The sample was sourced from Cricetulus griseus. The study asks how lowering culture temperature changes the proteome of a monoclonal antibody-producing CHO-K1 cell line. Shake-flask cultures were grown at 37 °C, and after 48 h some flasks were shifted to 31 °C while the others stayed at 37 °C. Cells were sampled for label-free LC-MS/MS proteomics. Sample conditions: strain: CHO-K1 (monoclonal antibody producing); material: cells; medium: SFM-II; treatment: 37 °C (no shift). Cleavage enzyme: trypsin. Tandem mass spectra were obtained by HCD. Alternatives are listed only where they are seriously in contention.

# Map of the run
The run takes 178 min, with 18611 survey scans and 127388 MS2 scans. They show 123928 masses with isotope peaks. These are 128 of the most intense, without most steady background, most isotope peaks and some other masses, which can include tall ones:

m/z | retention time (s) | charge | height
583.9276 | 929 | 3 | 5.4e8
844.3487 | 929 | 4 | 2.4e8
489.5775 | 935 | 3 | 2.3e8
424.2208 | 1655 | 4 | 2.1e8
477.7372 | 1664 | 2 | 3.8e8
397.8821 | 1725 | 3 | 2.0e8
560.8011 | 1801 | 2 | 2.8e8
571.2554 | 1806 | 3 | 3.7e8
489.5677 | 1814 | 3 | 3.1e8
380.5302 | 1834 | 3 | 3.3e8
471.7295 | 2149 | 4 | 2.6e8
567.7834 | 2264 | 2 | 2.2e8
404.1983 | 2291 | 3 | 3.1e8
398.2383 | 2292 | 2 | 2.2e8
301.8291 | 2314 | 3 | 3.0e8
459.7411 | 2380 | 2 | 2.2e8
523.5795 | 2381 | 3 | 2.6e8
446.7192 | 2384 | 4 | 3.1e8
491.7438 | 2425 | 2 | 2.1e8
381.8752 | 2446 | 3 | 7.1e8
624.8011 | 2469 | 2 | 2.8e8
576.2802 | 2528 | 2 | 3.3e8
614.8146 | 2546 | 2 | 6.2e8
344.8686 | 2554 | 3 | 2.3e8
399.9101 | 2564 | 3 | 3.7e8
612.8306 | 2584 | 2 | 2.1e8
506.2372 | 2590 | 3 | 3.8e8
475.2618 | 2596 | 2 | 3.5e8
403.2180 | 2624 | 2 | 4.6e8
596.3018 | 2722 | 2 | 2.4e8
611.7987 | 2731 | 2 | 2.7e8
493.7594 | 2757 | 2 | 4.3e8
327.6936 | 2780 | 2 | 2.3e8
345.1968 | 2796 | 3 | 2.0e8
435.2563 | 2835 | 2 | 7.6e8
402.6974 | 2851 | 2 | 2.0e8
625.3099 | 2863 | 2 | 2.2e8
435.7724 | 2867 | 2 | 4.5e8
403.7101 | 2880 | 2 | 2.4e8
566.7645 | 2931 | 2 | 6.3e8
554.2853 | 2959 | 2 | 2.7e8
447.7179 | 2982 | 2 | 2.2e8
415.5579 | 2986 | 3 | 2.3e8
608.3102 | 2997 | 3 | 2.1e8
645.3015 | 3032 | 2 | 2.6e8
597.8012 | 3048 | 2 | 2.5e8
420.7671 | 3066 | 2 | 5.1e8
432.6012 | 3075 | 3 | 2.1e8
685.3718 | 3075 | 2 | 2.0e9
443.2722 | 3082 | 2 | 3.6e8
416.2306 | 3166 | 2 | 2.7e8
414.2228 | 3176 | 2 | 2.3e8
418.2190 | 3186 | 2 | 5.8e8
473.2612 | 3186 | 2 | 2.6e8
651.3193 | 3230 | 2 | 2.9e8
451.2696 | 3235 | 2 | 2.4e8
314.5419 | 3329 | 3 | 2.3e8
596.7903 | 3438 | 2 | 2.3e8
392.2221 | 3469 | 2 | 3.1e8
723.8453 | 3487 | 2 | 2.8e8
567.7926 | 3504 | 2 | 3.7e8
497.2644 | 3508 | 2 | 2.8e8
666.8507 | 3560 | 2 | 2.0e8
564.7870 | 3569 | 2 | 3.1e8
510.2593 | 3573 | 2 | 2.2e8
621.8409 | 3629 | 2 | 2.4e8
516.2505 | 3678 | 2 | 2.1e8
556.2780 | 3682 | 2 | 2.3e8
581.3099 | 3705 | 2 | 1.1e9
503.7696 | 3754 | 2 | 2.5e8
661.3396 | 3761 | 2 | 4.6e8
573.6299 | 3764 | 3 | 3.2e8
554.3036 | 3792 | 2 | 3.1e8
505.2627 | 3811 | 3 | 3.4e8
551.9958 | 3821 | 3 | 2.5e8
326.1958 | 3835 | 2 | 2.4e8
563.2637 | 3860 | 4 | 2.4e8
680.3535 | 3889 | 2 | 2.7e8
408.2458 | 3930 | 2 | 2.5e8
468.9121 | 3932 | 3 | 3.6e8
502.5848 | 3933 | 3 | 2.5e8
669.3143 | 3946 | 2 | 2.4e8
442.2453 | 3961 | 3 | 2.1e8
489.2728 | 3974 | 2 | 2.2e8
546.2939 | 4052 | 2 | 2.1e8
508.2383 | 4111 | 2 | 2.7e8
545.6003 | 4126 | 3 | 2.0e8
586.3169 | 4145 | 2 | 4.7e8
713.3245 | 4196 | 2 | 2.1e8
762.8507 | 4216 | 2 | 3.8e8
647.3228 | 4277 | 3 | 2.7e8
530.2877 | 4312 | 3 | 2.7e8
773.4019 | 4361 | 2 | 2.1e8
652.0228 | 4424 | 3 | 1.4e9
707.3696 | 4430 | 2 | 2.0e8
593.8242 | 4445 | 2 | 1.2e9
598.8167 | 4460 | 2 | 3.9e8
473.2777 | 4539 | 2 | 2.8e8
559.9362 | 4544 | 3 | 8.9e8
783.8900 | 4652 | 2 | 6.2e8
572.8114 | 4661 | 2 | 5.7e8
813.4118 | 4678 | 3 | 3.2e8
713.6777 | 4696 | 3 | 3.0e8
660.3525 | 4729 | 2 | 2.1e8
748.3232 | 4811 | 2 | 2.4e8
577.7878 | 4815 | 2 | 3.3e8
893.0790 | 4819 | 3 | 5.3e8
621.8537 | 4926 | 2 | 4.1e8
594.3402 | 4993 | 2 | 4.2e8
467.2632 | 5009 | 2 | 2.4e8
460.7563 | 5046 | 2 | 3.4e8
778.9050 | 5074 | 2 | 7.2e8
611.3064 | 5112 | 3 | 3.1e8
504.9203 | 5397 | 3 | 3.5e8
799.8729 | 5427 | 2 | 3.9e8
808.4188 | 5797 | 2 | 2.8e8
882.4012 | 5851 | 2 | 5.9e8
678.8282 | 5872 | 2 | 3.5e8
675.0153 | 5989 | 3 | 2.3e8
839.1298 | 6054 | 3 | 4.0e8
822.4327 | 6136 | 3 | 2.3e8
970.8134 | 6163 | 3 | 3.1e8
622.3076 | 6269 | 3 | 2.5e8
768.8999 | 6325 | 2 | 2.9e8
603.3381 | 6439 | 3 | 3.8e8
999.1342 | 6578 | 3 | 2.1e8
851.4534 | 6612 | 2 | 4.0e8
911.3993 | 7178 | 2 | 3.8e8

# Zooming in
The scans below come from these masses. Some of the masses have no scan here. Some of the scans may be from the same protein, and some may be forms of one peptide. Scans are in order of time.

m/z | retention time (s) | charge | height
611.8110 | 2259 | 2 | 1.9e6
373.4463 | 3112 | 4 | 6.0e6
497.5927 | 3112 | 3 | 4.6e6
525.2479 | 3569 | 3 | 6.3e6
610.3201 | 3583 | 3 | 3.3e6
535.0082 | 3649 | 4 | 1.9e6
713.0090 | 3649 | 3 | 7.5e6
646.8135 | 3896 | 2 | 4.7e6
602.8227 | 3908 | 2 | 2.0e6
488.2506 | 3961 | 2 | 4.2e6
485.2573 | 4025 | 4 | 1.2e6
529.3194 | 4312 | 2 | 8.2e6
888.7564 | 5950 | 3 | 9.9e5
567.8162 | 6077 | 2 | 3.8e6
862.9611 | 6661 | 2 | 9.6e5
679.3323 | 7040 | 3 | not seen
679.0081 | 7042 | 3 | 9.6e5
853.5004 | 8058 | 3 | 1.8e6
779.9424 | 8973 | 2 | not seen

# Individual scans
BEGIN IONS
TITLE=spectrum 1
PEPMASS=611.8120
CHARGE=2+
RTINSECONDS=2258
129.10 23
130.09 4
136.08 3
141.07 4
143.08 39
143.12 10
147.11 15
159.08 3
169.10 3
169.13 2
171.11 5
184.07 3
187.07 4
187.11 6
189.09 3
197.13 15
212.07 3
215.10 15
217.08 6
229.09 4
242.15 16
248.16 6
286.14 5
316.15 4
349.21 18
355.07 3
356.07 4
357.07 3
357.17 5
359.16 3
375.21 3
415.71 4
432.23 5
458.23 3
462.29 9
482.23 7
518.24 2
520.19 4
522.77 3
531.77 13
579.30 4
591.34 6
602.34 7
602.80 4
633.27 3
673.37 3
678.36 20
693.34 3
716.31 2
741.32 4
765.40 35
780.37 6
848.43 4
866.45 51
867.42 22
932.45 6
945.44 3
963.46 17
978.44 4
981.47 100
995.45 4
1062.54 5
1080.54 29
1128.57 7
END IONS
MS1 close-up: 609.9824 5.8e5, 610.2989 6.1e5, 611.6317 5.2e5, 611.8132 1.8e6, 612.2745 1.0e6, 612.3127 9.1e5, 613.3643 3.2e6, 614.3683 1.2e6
Match: not identified

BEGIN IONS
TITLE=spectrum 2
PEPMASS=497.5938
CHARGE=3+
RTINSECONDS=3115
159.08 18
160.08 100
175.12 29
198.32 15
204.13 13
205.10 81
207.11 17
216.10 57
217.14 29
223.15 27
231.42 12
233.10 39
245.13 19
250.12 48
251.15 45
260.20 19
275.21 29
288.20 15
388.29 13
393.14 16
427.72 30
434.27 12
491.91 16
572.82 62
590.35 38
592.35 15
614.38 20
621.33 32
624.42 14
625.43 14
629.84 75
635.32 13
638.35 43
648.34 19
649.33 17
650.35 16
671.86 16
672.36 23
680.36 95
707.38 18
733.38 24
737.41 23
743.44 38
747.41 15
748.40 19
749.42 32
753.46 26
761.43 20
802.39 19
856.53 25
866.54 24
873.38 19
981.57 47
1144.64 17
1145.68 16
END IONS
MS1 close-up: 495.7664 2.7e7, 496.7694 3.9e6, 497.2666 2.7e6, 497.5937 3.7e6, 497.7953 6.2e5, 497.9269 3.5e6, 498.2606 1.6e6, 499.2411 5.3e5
Match: MTNYDIEHVIKK
Confidence: 0.99
Also possible: n/a
From: Annexin (Anxa6, A0A8C2LS71)
What each peak is:
ion	m/z
a2	205.10
b2	233.10
y2	275.21
y3	388.29
internal NYD	393.14
p-NH3+++	491.91
y9++	572.82
y10-NH3++	621.33
y5	624.42
y10++	629.84
y11-NH3++	671.86
y11++	680.36
y6	753.46
y7	866.54
y8	981.57
y9	1144.64

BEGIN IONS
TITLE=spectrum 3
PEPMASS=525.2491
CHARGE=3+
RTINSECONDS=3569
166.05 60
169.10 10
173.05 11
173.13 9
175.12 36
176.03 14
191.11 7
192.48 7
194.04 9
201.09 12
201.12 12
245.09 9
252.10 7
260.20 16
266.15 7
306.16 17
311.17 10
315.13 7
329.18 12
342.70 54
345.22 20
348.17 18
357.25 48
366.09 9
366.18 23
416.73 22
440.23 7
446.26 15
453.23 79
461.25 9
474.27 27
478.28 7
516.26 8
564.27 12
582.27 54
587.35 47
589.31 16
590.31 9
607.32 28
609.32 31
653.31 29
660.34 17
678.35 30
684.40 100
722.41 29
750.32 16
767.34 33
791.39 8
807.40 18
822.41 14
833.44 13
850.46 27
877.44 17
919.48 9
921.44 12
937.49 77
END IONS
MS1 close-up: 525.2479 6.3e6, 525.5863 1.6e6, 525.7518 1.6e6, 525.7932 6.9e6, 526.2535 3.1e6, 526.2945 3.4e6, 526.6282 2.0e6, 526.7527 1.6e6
Match: EVHIQAENAEFMR
Confidence: 0.99
Also possible: n/a
From: Heme oxygenase (Hmox1, G3IAI6)
What each peak is:
ion	m/z
y1	175.12
a2	201.12
y2	306.16
internal AEN	315.13
b3-H2O	348.17
b3	366.18
y3	453.23
b4-H2O	461.25
internal VHIQ	478.28
y4	582.27
b5-H2O	589.31
b5	607.32
y5	653.31
b6-H2O	660.34
b6	678.35
y6-NH3	750.32
y6	767.34
b7	807.40
b8	921.44
Probably mixed in: ISQLYGELK (2+), giving y2 260.20, b3 329.18, y5 609.32, y6 722.41, b7 791.39, y7 850.46, y8 937.49

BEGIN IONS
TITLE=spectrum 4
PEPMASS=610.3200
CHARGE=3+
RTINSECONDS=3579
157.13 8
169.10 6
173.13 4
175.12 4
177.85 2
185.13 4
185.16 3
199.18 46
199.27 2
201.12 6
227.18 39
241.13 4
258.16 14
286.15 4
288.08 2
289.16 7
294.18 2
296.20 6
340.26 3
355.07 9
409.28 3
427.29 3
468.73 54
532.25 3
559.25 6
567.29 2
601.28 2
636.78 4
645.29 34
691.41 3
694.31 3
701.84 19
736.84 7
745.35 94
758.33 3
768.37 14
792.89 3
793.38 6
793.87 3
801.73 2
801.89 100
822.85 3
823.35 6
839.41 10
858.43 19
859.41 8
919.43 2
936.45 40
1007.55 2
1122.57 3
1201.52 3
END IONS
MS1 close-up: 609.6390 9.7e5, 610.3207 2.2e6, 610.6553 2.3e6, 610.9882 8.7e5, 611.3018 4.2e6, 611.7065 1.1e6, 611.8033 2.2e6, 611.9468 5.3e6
Match: ILISLATGNREEGGENR
Confidence: 0.99
Also possible: n/a
From: Annexin (Anxa6, A0A8C2LS71)
What each peak is:
ion	m/z
internal LA-CO	157.13
internal IS-CO	173.13
y1	175.12
internal LA	185.13
a2	199.18
internal IS	201.12
b2	227.18
internal RE	286.15
y2	289.16
b3	340.26
b4-H2O	409.28
b4	427.29
y5	532.25
y10++	559.25
y12-NH3++	636.78
y12++	645.29
y13++	701.84
y14-NH3++	736.84
y14++	745.35
y15-H2O++	792.89
y15-NH3++	793.38
y15++	801.89
y16++	858.43
y11-NH3	1201.52

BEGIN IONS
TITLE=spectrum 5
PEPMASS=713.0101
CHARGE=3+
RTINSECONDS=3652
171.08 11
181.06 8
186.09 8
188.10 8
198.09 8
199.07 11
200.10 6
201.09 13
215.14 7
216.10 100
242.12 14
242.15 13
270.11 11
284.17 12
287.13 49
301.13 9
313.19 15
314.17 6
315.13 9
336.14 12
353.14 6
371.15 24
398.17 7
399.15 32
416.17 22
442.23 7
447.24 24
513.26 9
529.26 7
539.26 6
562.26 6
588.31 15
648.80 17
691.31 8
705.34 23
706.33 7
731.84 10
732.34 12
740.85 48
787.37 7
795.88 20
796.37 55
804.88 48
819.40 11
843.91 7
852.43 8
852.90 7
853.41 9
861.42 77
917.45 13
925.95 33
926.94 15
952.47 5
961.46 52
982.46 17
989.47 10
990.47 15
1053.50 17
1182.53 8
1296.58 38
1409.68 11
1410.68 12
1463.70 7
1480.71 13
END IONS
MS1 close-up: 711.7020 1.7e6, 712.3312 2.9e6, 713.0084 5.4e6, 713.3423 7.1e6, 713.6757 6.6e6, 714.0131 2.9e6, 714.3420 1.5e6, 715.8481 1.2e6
Match: TNAEIQAINEAYKEDYHK
Confidence: 0.99
Also possible: n/a
From: Annexin (Anxa6, A0A8C2LS71)
What each peak is:
ion	m/z
internal NA	186.09
a2	188.10
b2-H2O	198.09
b2-NH3	199.07
internal QA	200.10
internal AE	201.09
b2	216.10
internal IQ	242.15
b3-NH3	270.11
y2	284.17
b3	287.13
internal YH	301.13
internal IQA	313.19
internal AEI	314.17
internal NAE	315.13
b4-H2O	398.17
b4-NH3	399.15
b4	416.17
internal AEIQ	442.23
y3	447.24
b5	529.26
y4	562.26
y10++	648.80
y5	691.31
y11++	705.34
y12-NH3++	732.34
y12++	740.85
y13-H2O++	795.88
y13-NH3++	796.37
y13++	804.88
y6	819.40
y14-H2O++	852.43
y14-NH3++	852.90
y14-NH3++ M+1	853.41
y14++	861.42
y15-NH3++	917.45
y15++	925.95
y16-H2O++	952.47
y16++	961.46
y7	982.46
y8	1053.50
y9	1182.53
y10	1296.58
y11	1409.68
y11 M+1	1410.68
y12	1480.71

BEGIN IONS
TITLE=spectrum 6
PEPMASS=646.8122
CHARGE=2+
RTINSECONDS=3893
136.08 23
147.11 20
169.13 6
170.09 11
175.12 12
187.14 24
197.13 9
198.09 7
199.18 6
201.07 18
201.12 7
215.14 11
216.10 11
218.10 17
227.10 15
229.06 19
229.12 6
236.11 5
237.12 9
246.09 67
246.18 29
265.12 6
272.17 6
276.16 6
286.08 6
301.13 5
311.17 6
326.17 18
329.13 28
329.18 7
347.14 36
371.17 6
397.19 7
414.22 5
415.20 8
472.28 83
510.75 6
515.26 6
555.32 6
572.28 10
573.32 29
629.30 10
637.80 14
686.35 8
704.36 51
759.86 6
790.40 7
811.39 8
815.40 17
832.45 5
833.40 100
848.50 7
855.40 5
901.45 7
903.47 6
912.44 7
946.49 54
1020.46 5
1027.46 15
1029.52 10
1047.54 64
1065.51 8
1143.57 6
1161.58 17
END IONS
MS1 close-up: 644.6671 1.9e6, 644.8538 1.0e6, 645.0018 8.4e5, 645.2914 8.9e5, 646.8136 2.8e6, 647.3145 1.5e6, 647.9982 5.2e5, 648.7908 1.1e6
Match: MNTLEMTPEVK
Confidence: 0.99
Also possible: n/a
From: Heme oxygenase (Hmox1, G3IAI6)
What each peak is:
ion	m/z
y1	147.11
internal TL-CO	187.14
internal TL-H2O	197.13
internal NT-H2O	198.09
internal EV-CO	201.12
internal TL	215.14
internal NT	216.10
a2	218.10
internal PE	227.10
b2-NH3	229.06
internal EV	229.12
b2	246.09
y2	246.18
internal NTL-H2O	311.17
internal PEV	326.17
b3-H2O	329.13
internal NTL	329.18
b3	347.14
y4	472.28
y5-H2O	555.32
y10-H2O++	572.28
y5	573.32
p-H2O++	637.80
y6-H2O	686.35
y6	704.36
y7-H2O	815.40
y7	833.40
y8	946.49
y9-H2O	1029.52
y9	1047.54
y10-H2O	1143.57
y10	1161.58

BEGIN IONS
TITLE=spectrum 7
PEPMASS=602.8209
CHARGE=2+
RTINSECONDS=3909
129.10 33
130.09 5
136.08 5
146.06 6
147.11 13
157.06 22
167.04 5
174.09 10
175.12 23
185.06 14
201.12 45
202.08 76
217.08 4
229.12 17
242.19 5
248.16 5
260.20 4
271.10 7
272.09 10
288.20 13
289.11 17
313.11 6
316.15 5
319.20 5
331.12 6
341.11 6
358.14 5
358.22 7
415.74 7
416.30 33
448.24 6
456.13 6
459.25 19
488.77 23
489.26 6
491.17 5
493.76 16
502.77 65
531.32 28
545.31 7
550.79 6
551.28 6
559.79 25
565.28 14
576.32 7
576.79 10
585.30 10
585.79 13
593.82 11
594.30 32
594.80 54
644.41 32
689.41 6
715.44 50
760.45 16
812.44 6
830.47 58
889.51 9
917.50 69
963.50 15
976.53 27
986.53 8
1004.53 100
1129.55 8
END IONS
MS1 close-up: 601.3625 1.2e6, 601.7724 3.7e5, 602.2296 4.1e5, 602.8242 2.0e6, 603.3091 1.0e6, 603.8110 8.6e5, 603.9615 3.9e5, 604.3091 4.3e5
Match: DLSEALKEATK
Confidence: 0.99
Also possible: n/a
From: Heme oxygenase (Hmox1, G3IAI6)
What each peak is:
ion	m/z
y1-H2O	129.10
y1-NH3	130.09
y1	147.11
a2	201.12
b2	229.12
y2	248.16
b3	316.15
y3	319.20
y4	448.24
y9++	488.77
y10++	545.31
p-H2O++	593.82
p-NH3++	594.30
y6	689.41
y7	760.45
y9	976.53

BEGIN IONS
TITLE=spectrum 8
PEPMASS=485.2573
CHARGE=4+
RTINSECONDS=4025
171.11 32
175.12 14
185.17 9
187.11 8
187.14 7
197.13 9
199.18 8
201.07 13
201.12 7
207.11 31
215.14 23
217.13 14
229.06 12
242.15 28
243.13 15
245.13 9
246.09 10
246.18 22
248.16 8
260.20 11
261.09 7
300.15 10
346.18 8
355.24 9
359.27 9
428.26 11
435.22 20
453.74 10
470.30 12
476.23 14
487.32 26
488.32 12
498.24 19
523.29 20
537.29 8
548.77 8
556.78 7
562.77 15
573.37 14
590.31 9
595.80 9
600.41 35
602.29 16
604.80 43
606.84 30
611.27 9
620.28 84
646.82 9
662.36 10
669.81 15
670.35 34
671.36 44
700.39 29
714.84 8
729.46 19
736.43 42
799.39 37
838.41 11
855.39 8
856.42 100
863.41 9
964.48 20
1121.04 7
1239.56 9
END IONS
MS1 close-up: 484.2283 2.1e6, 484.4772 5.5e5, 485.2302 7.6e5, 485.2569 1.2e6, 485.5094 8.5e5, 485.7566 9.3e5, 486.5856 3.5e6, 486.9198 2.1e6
Match: VGKDHTLEDEDVIQIVK
Confidence: 0.99
Also possible: n/a
From: Developmentally-regulated GTP-binding protein 1 (Drg1, A0A8C2QJB1)
What each peak is:
ion	m/z
y2	246.18
internal IQI	355.24
y3	359.27
y4-NH3	470.30
y4	487.32
b9++	498.24
b5	537.29
b10++	562.77
y5	600.41
b11++	620.28
b12++	669.81
b15-NH3++	838.41
b11	1239.56
Probably mixed in: LGEFFQTK (2+), giving b2 171.11, y2 248.16, b3 300.15, y4 523.29, y5 670.35, y7 856.42

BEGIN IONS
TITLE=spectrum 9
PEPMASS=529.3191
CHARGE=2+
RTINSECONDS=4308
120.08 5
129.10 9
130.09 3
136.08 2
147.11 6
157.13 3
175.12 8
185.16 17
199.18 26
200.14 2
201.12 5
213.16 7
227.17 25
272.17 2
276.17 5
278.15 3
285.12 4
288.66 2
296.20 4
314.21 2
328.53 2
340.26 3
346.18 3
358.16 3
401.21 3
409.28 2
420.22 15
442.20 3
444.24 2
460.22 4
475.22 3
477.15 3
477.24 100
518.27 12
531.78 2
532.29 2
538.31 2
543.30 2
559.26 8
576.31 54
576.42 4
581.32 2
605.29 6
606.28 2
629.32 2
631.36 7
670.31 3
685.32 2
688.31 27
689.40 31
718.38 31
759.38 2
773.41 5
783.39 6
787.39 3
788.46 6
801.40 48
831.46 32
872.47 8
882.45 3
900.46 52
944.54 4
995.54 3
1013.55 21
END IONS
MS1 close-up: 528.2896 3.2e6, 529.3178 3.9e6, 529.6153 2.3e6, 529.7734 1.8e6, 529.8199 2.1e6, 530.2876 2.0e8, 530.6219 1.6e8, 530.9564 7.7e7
Against scan 4, the neutral mass is about 771.31 Da lighter. Shared peaks include scan 4's b2, b3 and y1.
Match: ILISLATGNR
Confidence: 0.99
Also possible: n/a
From: Annexin (Anxa6, A0A8C2LS71)
What each peak is:
ion	m/z
y1	175.12
a2	199.18
b2	227.17
internal LIS-H2O	296.20
internal LIS	314.21
b3	340.26
y3	346.18
b4-H2O	409.28
y5	518.27
y6	631.36
y7	718.38
y8	831.46
y9	944.54
Probably mixed in: KSDIDEIVLVGGSTR (3+), giving y2 276.17, y4 420.22, b4 444.24, y5 477.24, y6 576.31, b6 688.31, y7 689.40, y8 788.46, b7 801.40, b8 900.46, b9 1013.55

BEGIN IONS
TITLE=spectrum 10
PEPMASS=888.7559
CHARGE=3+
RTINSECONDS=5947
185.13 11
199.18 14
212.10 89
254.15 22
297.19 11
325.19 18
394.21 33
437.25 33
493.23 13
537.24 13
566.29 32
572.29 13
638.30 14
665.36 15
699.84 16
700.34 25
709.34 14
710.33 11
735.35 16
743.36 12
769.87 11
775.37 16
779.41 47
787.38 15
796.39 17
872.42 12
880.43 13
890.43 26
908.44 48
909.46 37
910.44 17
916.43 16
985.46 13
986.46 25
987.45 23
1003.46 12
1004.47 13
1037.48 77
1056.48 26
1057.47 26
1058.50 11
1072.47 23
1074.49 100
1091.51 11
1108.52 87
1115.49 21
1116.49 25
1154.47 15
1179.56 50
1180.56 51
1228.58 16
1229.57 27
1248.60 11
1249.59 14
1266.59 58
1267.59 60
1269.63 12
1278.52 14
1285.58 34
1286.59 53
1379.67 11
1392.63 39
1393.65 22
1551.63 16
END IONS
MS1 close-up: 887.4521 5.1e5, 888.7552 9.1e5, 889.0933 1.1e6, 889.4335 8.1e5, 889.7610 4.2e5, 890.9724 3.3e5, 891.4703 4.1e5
Match: YPSPPMGSVSAPNLSAAEENVEYVR
Confidence: 0.99
Also possible: n/a
From: Crk-like protein (Crkl, G3HFZ9)
What each peak is:
ion	m/z
internal PN	212.10
internal PNL	325.19
y3	437.25
y4	566.29
y5	665.36
y6	779.41
y14-NH3++	787.38
y7-H2O	890.43
y7	908.44
b9	916.43
b10	1003.46
b10 M+1	1004.47
y8	1037.48
b11-H2O	1056.48
b11	1074.49
y9-NH3	1091.51
y9	1108.52
y10	1179.56
y10 M+1	1180.56
y11-H2O	1248.60
y11-H2O M+1	1249.59
y11	1266.59
b13-H2O	1267.59
b13	1285.58
b13 M+1	1286.59
y12	1379.67

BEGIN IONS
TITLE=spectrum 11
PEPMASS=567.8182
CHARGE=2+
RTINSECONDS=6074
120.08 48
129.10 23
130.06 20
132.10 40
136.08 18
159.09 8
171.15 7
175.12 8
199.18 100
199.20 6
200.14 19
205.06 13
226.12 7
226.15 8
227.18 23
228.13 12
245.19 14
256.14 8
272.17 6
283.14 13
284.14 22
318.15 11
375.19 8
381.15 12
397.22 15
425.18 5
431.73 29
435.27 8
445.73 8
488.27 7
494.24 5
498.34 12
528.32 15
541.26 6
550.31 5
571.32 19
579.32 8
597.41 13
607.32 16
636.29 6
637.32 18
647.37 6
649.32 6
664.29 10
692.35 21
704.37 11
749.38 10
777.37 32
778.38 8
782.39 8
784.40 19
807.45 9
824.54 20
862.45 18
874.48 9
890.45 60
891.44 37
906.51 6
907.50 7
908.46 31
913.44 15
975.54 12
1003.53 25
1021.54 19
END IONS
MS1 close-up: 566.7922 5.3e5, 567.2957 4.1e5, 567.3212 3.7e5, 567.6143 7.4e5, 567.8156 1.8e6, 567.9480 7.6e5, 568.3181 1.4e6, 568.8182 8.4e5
Match: no confident match

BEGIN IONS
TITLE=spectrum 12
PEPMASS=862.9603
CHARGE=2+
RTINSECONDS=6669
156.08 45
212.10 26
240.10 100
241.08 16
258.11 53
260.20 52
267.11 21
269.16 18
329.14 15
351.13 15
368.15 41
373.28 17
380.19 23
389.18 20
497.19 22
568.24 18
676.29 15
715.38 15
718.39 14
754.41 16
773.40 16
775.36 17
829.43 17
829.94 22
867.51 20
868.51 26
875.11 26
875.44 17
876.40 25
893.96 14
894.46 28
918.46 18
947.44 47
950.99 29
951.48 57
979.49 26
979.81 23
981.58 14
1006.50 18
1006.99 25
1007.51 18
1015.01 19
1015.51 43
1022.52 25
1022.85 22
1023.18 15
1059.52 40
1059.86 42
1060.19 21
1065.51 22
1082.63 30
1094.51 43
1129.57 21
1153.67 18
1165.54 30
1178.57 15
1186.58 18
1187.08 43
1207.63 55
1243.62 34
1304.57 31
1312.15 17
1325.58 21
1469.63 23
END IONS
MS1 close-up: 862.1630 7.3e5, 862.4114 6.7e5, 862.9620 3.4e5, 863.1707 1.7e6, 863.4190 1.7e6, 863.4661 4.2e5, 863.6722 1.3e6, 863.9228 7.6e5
Match: GIGTDEATIIDIITHR
Confidence: 0.60
Also possible: n/a
From: Annexin (Anxa6, A0A8C2LS71), if the peptide is right
What each peak is:
ion	m/z
y6	754.41
y7	867.51

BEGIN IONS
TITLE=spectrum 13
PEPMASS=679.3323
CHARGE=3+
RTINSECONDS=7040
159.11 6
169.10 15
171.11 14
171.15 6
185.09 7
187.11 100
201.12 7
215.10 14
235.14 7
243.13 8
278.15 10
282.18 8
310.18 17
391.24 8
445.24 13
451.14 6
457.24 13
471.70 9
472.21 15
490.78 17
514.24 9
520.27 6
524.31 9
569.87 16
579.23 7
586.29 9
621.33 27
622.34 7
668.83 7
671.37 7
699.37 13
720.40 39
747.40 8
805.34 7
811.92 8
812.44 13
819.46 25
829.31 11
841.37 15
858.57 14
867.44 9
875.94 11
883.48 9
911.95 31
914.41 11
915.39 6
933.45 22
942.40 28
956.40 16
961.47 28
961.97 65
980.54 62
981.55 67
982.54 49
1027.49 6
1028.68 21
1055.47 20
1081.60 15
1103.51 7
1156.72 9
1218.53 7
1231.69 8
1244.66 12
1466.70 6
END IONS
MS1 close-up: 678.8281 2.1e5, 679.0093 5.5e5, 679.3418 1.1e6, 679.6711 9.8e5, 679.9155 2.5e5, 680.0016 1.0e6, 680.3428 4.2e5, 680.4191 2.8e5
Match: IGDQEFDHLPALLEFYK isolated at M+1
Confidence: 0.80
Also possible: n/a
From: Crk-like protein (Crkl, G3HFZ9), if the peptide is right
What each peak is:
ion	m/z
b2	171.11
internal LPA	282.18
y2	310.18
y3	457.24
b8++	471.70
b8++ M+1	472.21
y8++	490.78
internal PALLE	524.31
y4	586.29
b12++	668.83
internal PALLEF	671.37
y5	699.37
b7	805.34
y6	812.44
y7	883.48
b8	942.40
y16++	961.47
y16++ M+1	961.97
y8	980.54
y8 M+1	981.55
b9	1055.47

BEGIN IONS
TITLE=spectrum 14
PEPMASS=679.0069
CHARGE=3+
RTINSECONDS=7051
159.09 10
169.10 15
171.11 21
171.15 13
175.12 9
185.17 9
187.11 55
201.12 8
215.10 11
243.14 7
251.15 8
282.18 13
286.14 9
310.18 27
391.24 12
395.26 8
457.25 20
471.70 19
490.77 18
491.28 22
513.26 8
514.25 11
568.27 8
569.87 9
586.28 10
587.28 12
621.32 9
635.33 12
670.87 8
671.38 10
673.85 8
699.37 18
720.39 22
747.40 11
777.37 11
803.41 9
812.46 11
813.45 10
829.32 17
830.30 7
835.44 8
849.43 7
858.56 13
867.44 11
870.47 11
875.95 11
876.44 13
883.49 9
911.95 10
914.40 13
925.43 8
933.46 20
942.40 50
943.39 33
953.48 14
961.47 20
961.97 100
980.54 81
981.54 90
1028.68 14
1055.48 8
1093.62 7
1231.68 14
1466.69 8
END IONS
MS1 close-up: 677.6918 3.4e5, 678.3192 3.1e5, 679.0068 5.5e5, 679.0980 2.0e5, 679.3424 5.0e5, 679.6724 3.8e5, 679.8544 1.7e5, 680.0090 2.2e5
Match: IGDQEFDHLPALLEFYK
Confidence: 0.99
Also possible: n/a
From: Crk-like protein (Crkl, G3HFZ9)
What each peak is:
ion	m/z
b2	171.11
internal LPA	282.18
b3	286.14
y2	310.18
internal LPAL	395.26
y3	457.25
b8++	471.70
y8++	490.77
y8++ M+1	491.28
y4-H2O	568.27
y4	586.28
internal PALLEF	671.38
y5	699.37
y6	812.46
y7	883.49
a8	914.40
b8	942.40
y16++	961.47
y8	980.54
y8 M+1	981.54
b9	1055.48
y9	1093.62

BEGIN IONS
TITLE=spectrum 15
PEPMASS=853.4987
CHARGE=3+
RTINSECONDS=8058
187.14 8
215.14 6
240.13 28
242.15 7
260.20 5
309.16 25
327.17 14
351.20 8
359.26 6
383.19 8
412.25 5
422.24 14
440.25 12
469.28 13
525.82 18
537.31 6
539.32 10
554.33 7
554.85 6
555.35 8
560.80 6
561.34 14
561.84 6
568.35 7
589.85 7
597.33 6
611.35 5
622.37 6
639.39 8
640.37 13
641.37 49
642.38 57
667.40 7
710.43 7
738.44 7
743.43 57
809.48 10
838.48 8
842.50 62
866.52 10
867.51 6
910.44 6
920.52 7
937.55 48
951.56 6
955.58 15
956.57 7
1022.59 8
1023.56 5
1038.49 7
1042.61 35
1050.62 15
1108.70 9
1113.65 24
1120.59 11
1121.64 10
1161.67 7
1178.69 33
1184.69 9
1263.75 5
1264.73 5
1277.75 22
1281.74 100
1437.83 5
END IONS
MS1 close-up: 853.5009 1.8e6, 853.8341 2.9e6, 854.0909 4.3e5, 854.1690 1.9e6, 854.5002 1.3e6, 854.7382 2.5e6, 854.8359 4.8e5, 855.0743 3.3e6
Match: VGGINLLAAGAIAGVPAASLVTPADVIK
Confidence: 0.99
Also possible: n/a
From: Calcium-binding mitochondrial carrier protein Aralar1 isoform X2 (Slc25a12, A0A8C2LM56)
What each peak is:
ion	m/z
internal PAA	240.13
internal GAI	242.15
y2	260.20
internal PAAS	327.17
y3	359.26
internal PADV	383.19
internal NLLA	412.25
internal PAASL	440.25
b6-NH3	537.31
internal PAASLV	539.32
b6	554.33
y13++	641.37
y6	642.38
b7	667.40
b8	738.44
y7	743.43
b9	809.48
y18-NH3++	838.48
y8	842.50
b10	866.52
b11-NH3	920.52
b11	937.55
y9	955.58
y10	1042.61
b12	1050.62
y11	1113.65
b14-NH3	1161.67
b14	1178.69
y12	1184.69
b15	1277.75
y13	1281.74
y15	1437.83

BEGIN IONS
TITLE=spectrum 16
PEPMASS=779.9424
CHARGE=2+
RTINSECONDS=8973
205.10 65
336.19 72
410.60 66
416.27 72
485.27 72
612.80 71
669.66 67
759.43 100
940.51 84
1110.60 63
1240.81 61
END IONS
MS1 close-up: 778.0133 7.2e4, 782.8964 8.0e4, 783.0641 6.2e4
Match: VSALNVLQDLGLFGL
Confidence: 0.85
Also possible: n/a
From: Calcium-binding mitochondrial carrier protein Aralar1 isoform X2 (Slc25a12, A0A8C2LM56)
What each peak is:
ion	m/z
y3	336.19
b5	485.27
b9	940.51
b11	1110.60

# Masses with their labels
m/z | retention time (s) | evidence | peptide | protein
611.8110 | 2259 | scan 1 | unassigned | -
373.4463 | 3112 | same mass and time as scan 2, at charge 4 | MTNYDIEHVIKK | Anxa6
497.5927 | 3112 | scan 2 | MTNYDIEHVIKK | Anxa6
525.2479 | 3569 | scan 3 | EVHIQAENAEFMR | Hmox1
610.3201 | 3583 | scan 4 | ILISLATGNREEGGENR | Anxa6
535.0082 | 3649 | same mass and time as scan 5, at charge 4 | TNAEIQAINEAYKEDYHK | Anxa6
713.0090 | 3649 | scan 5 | TNAEIQAINEAYKEDYHK | Anxa6
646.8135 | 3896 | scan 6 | MNTLEMTPEVK | Hmox1
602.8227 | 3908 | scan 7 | DLSEALKEATK | Hmox1
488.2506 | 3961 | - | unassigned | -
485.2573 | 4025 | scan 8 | VGKDHTLEDEDVIQIVK | Drg1
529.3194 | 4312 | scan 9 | ILISLATGNR | Anxa6
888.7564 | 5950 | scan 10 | YPSPPMGSVSAPNLSAAEENVEYVR | Crkl
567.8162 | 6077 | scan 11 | unassigned | -
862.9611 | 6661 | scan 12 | GIGTDEATIIDIITHR (uncertain) | Anxa6, if the peptide is right
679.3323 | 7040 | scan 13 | IGDQEFDHLPALLEFYK isolated at M+1 (uncertain) | Crkl, if the peptide is right
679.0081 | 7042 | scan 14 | IGDQEFDHLPALLEFYK | Crkl
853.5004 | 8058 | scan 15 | VGGINLLAAGAIAGVPAASLVTPADVIK | Slc25a12
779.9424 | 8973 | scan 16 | VSALNVLQDLGLFGL | Slc25a12

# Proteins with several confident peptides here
- Scans 2, 4, 5 and 9: 4 peptides of Annexin (Anxa6, A0A8C2LS71). These scans cover residues 466-483, 500-516 and 569-580 of its 673 residues. Scan 12 may belong here too.
- Scans 3, 6 and 7: 3 peptides of Heme oxygenase (Hmox1, G3IAI6). These scans cover residues 13-36 and 187-197 of its 290 residues.
- Scans 10 and 14: 2 peptides of Crk-like protein (Crkl, G3HFZ9). These scans cover residues 73-89 and 105-129 of its 303 residues. Scan 13 may belong here too.
- Scans 15 and 16: 2 peptides of Calcium-binding mitochondrial carrier protein Aralar1 isoform X2 (Slc25a12, A0A8C2LM56). These scans cover residues 466-480 and 516-543 of its 679 residues.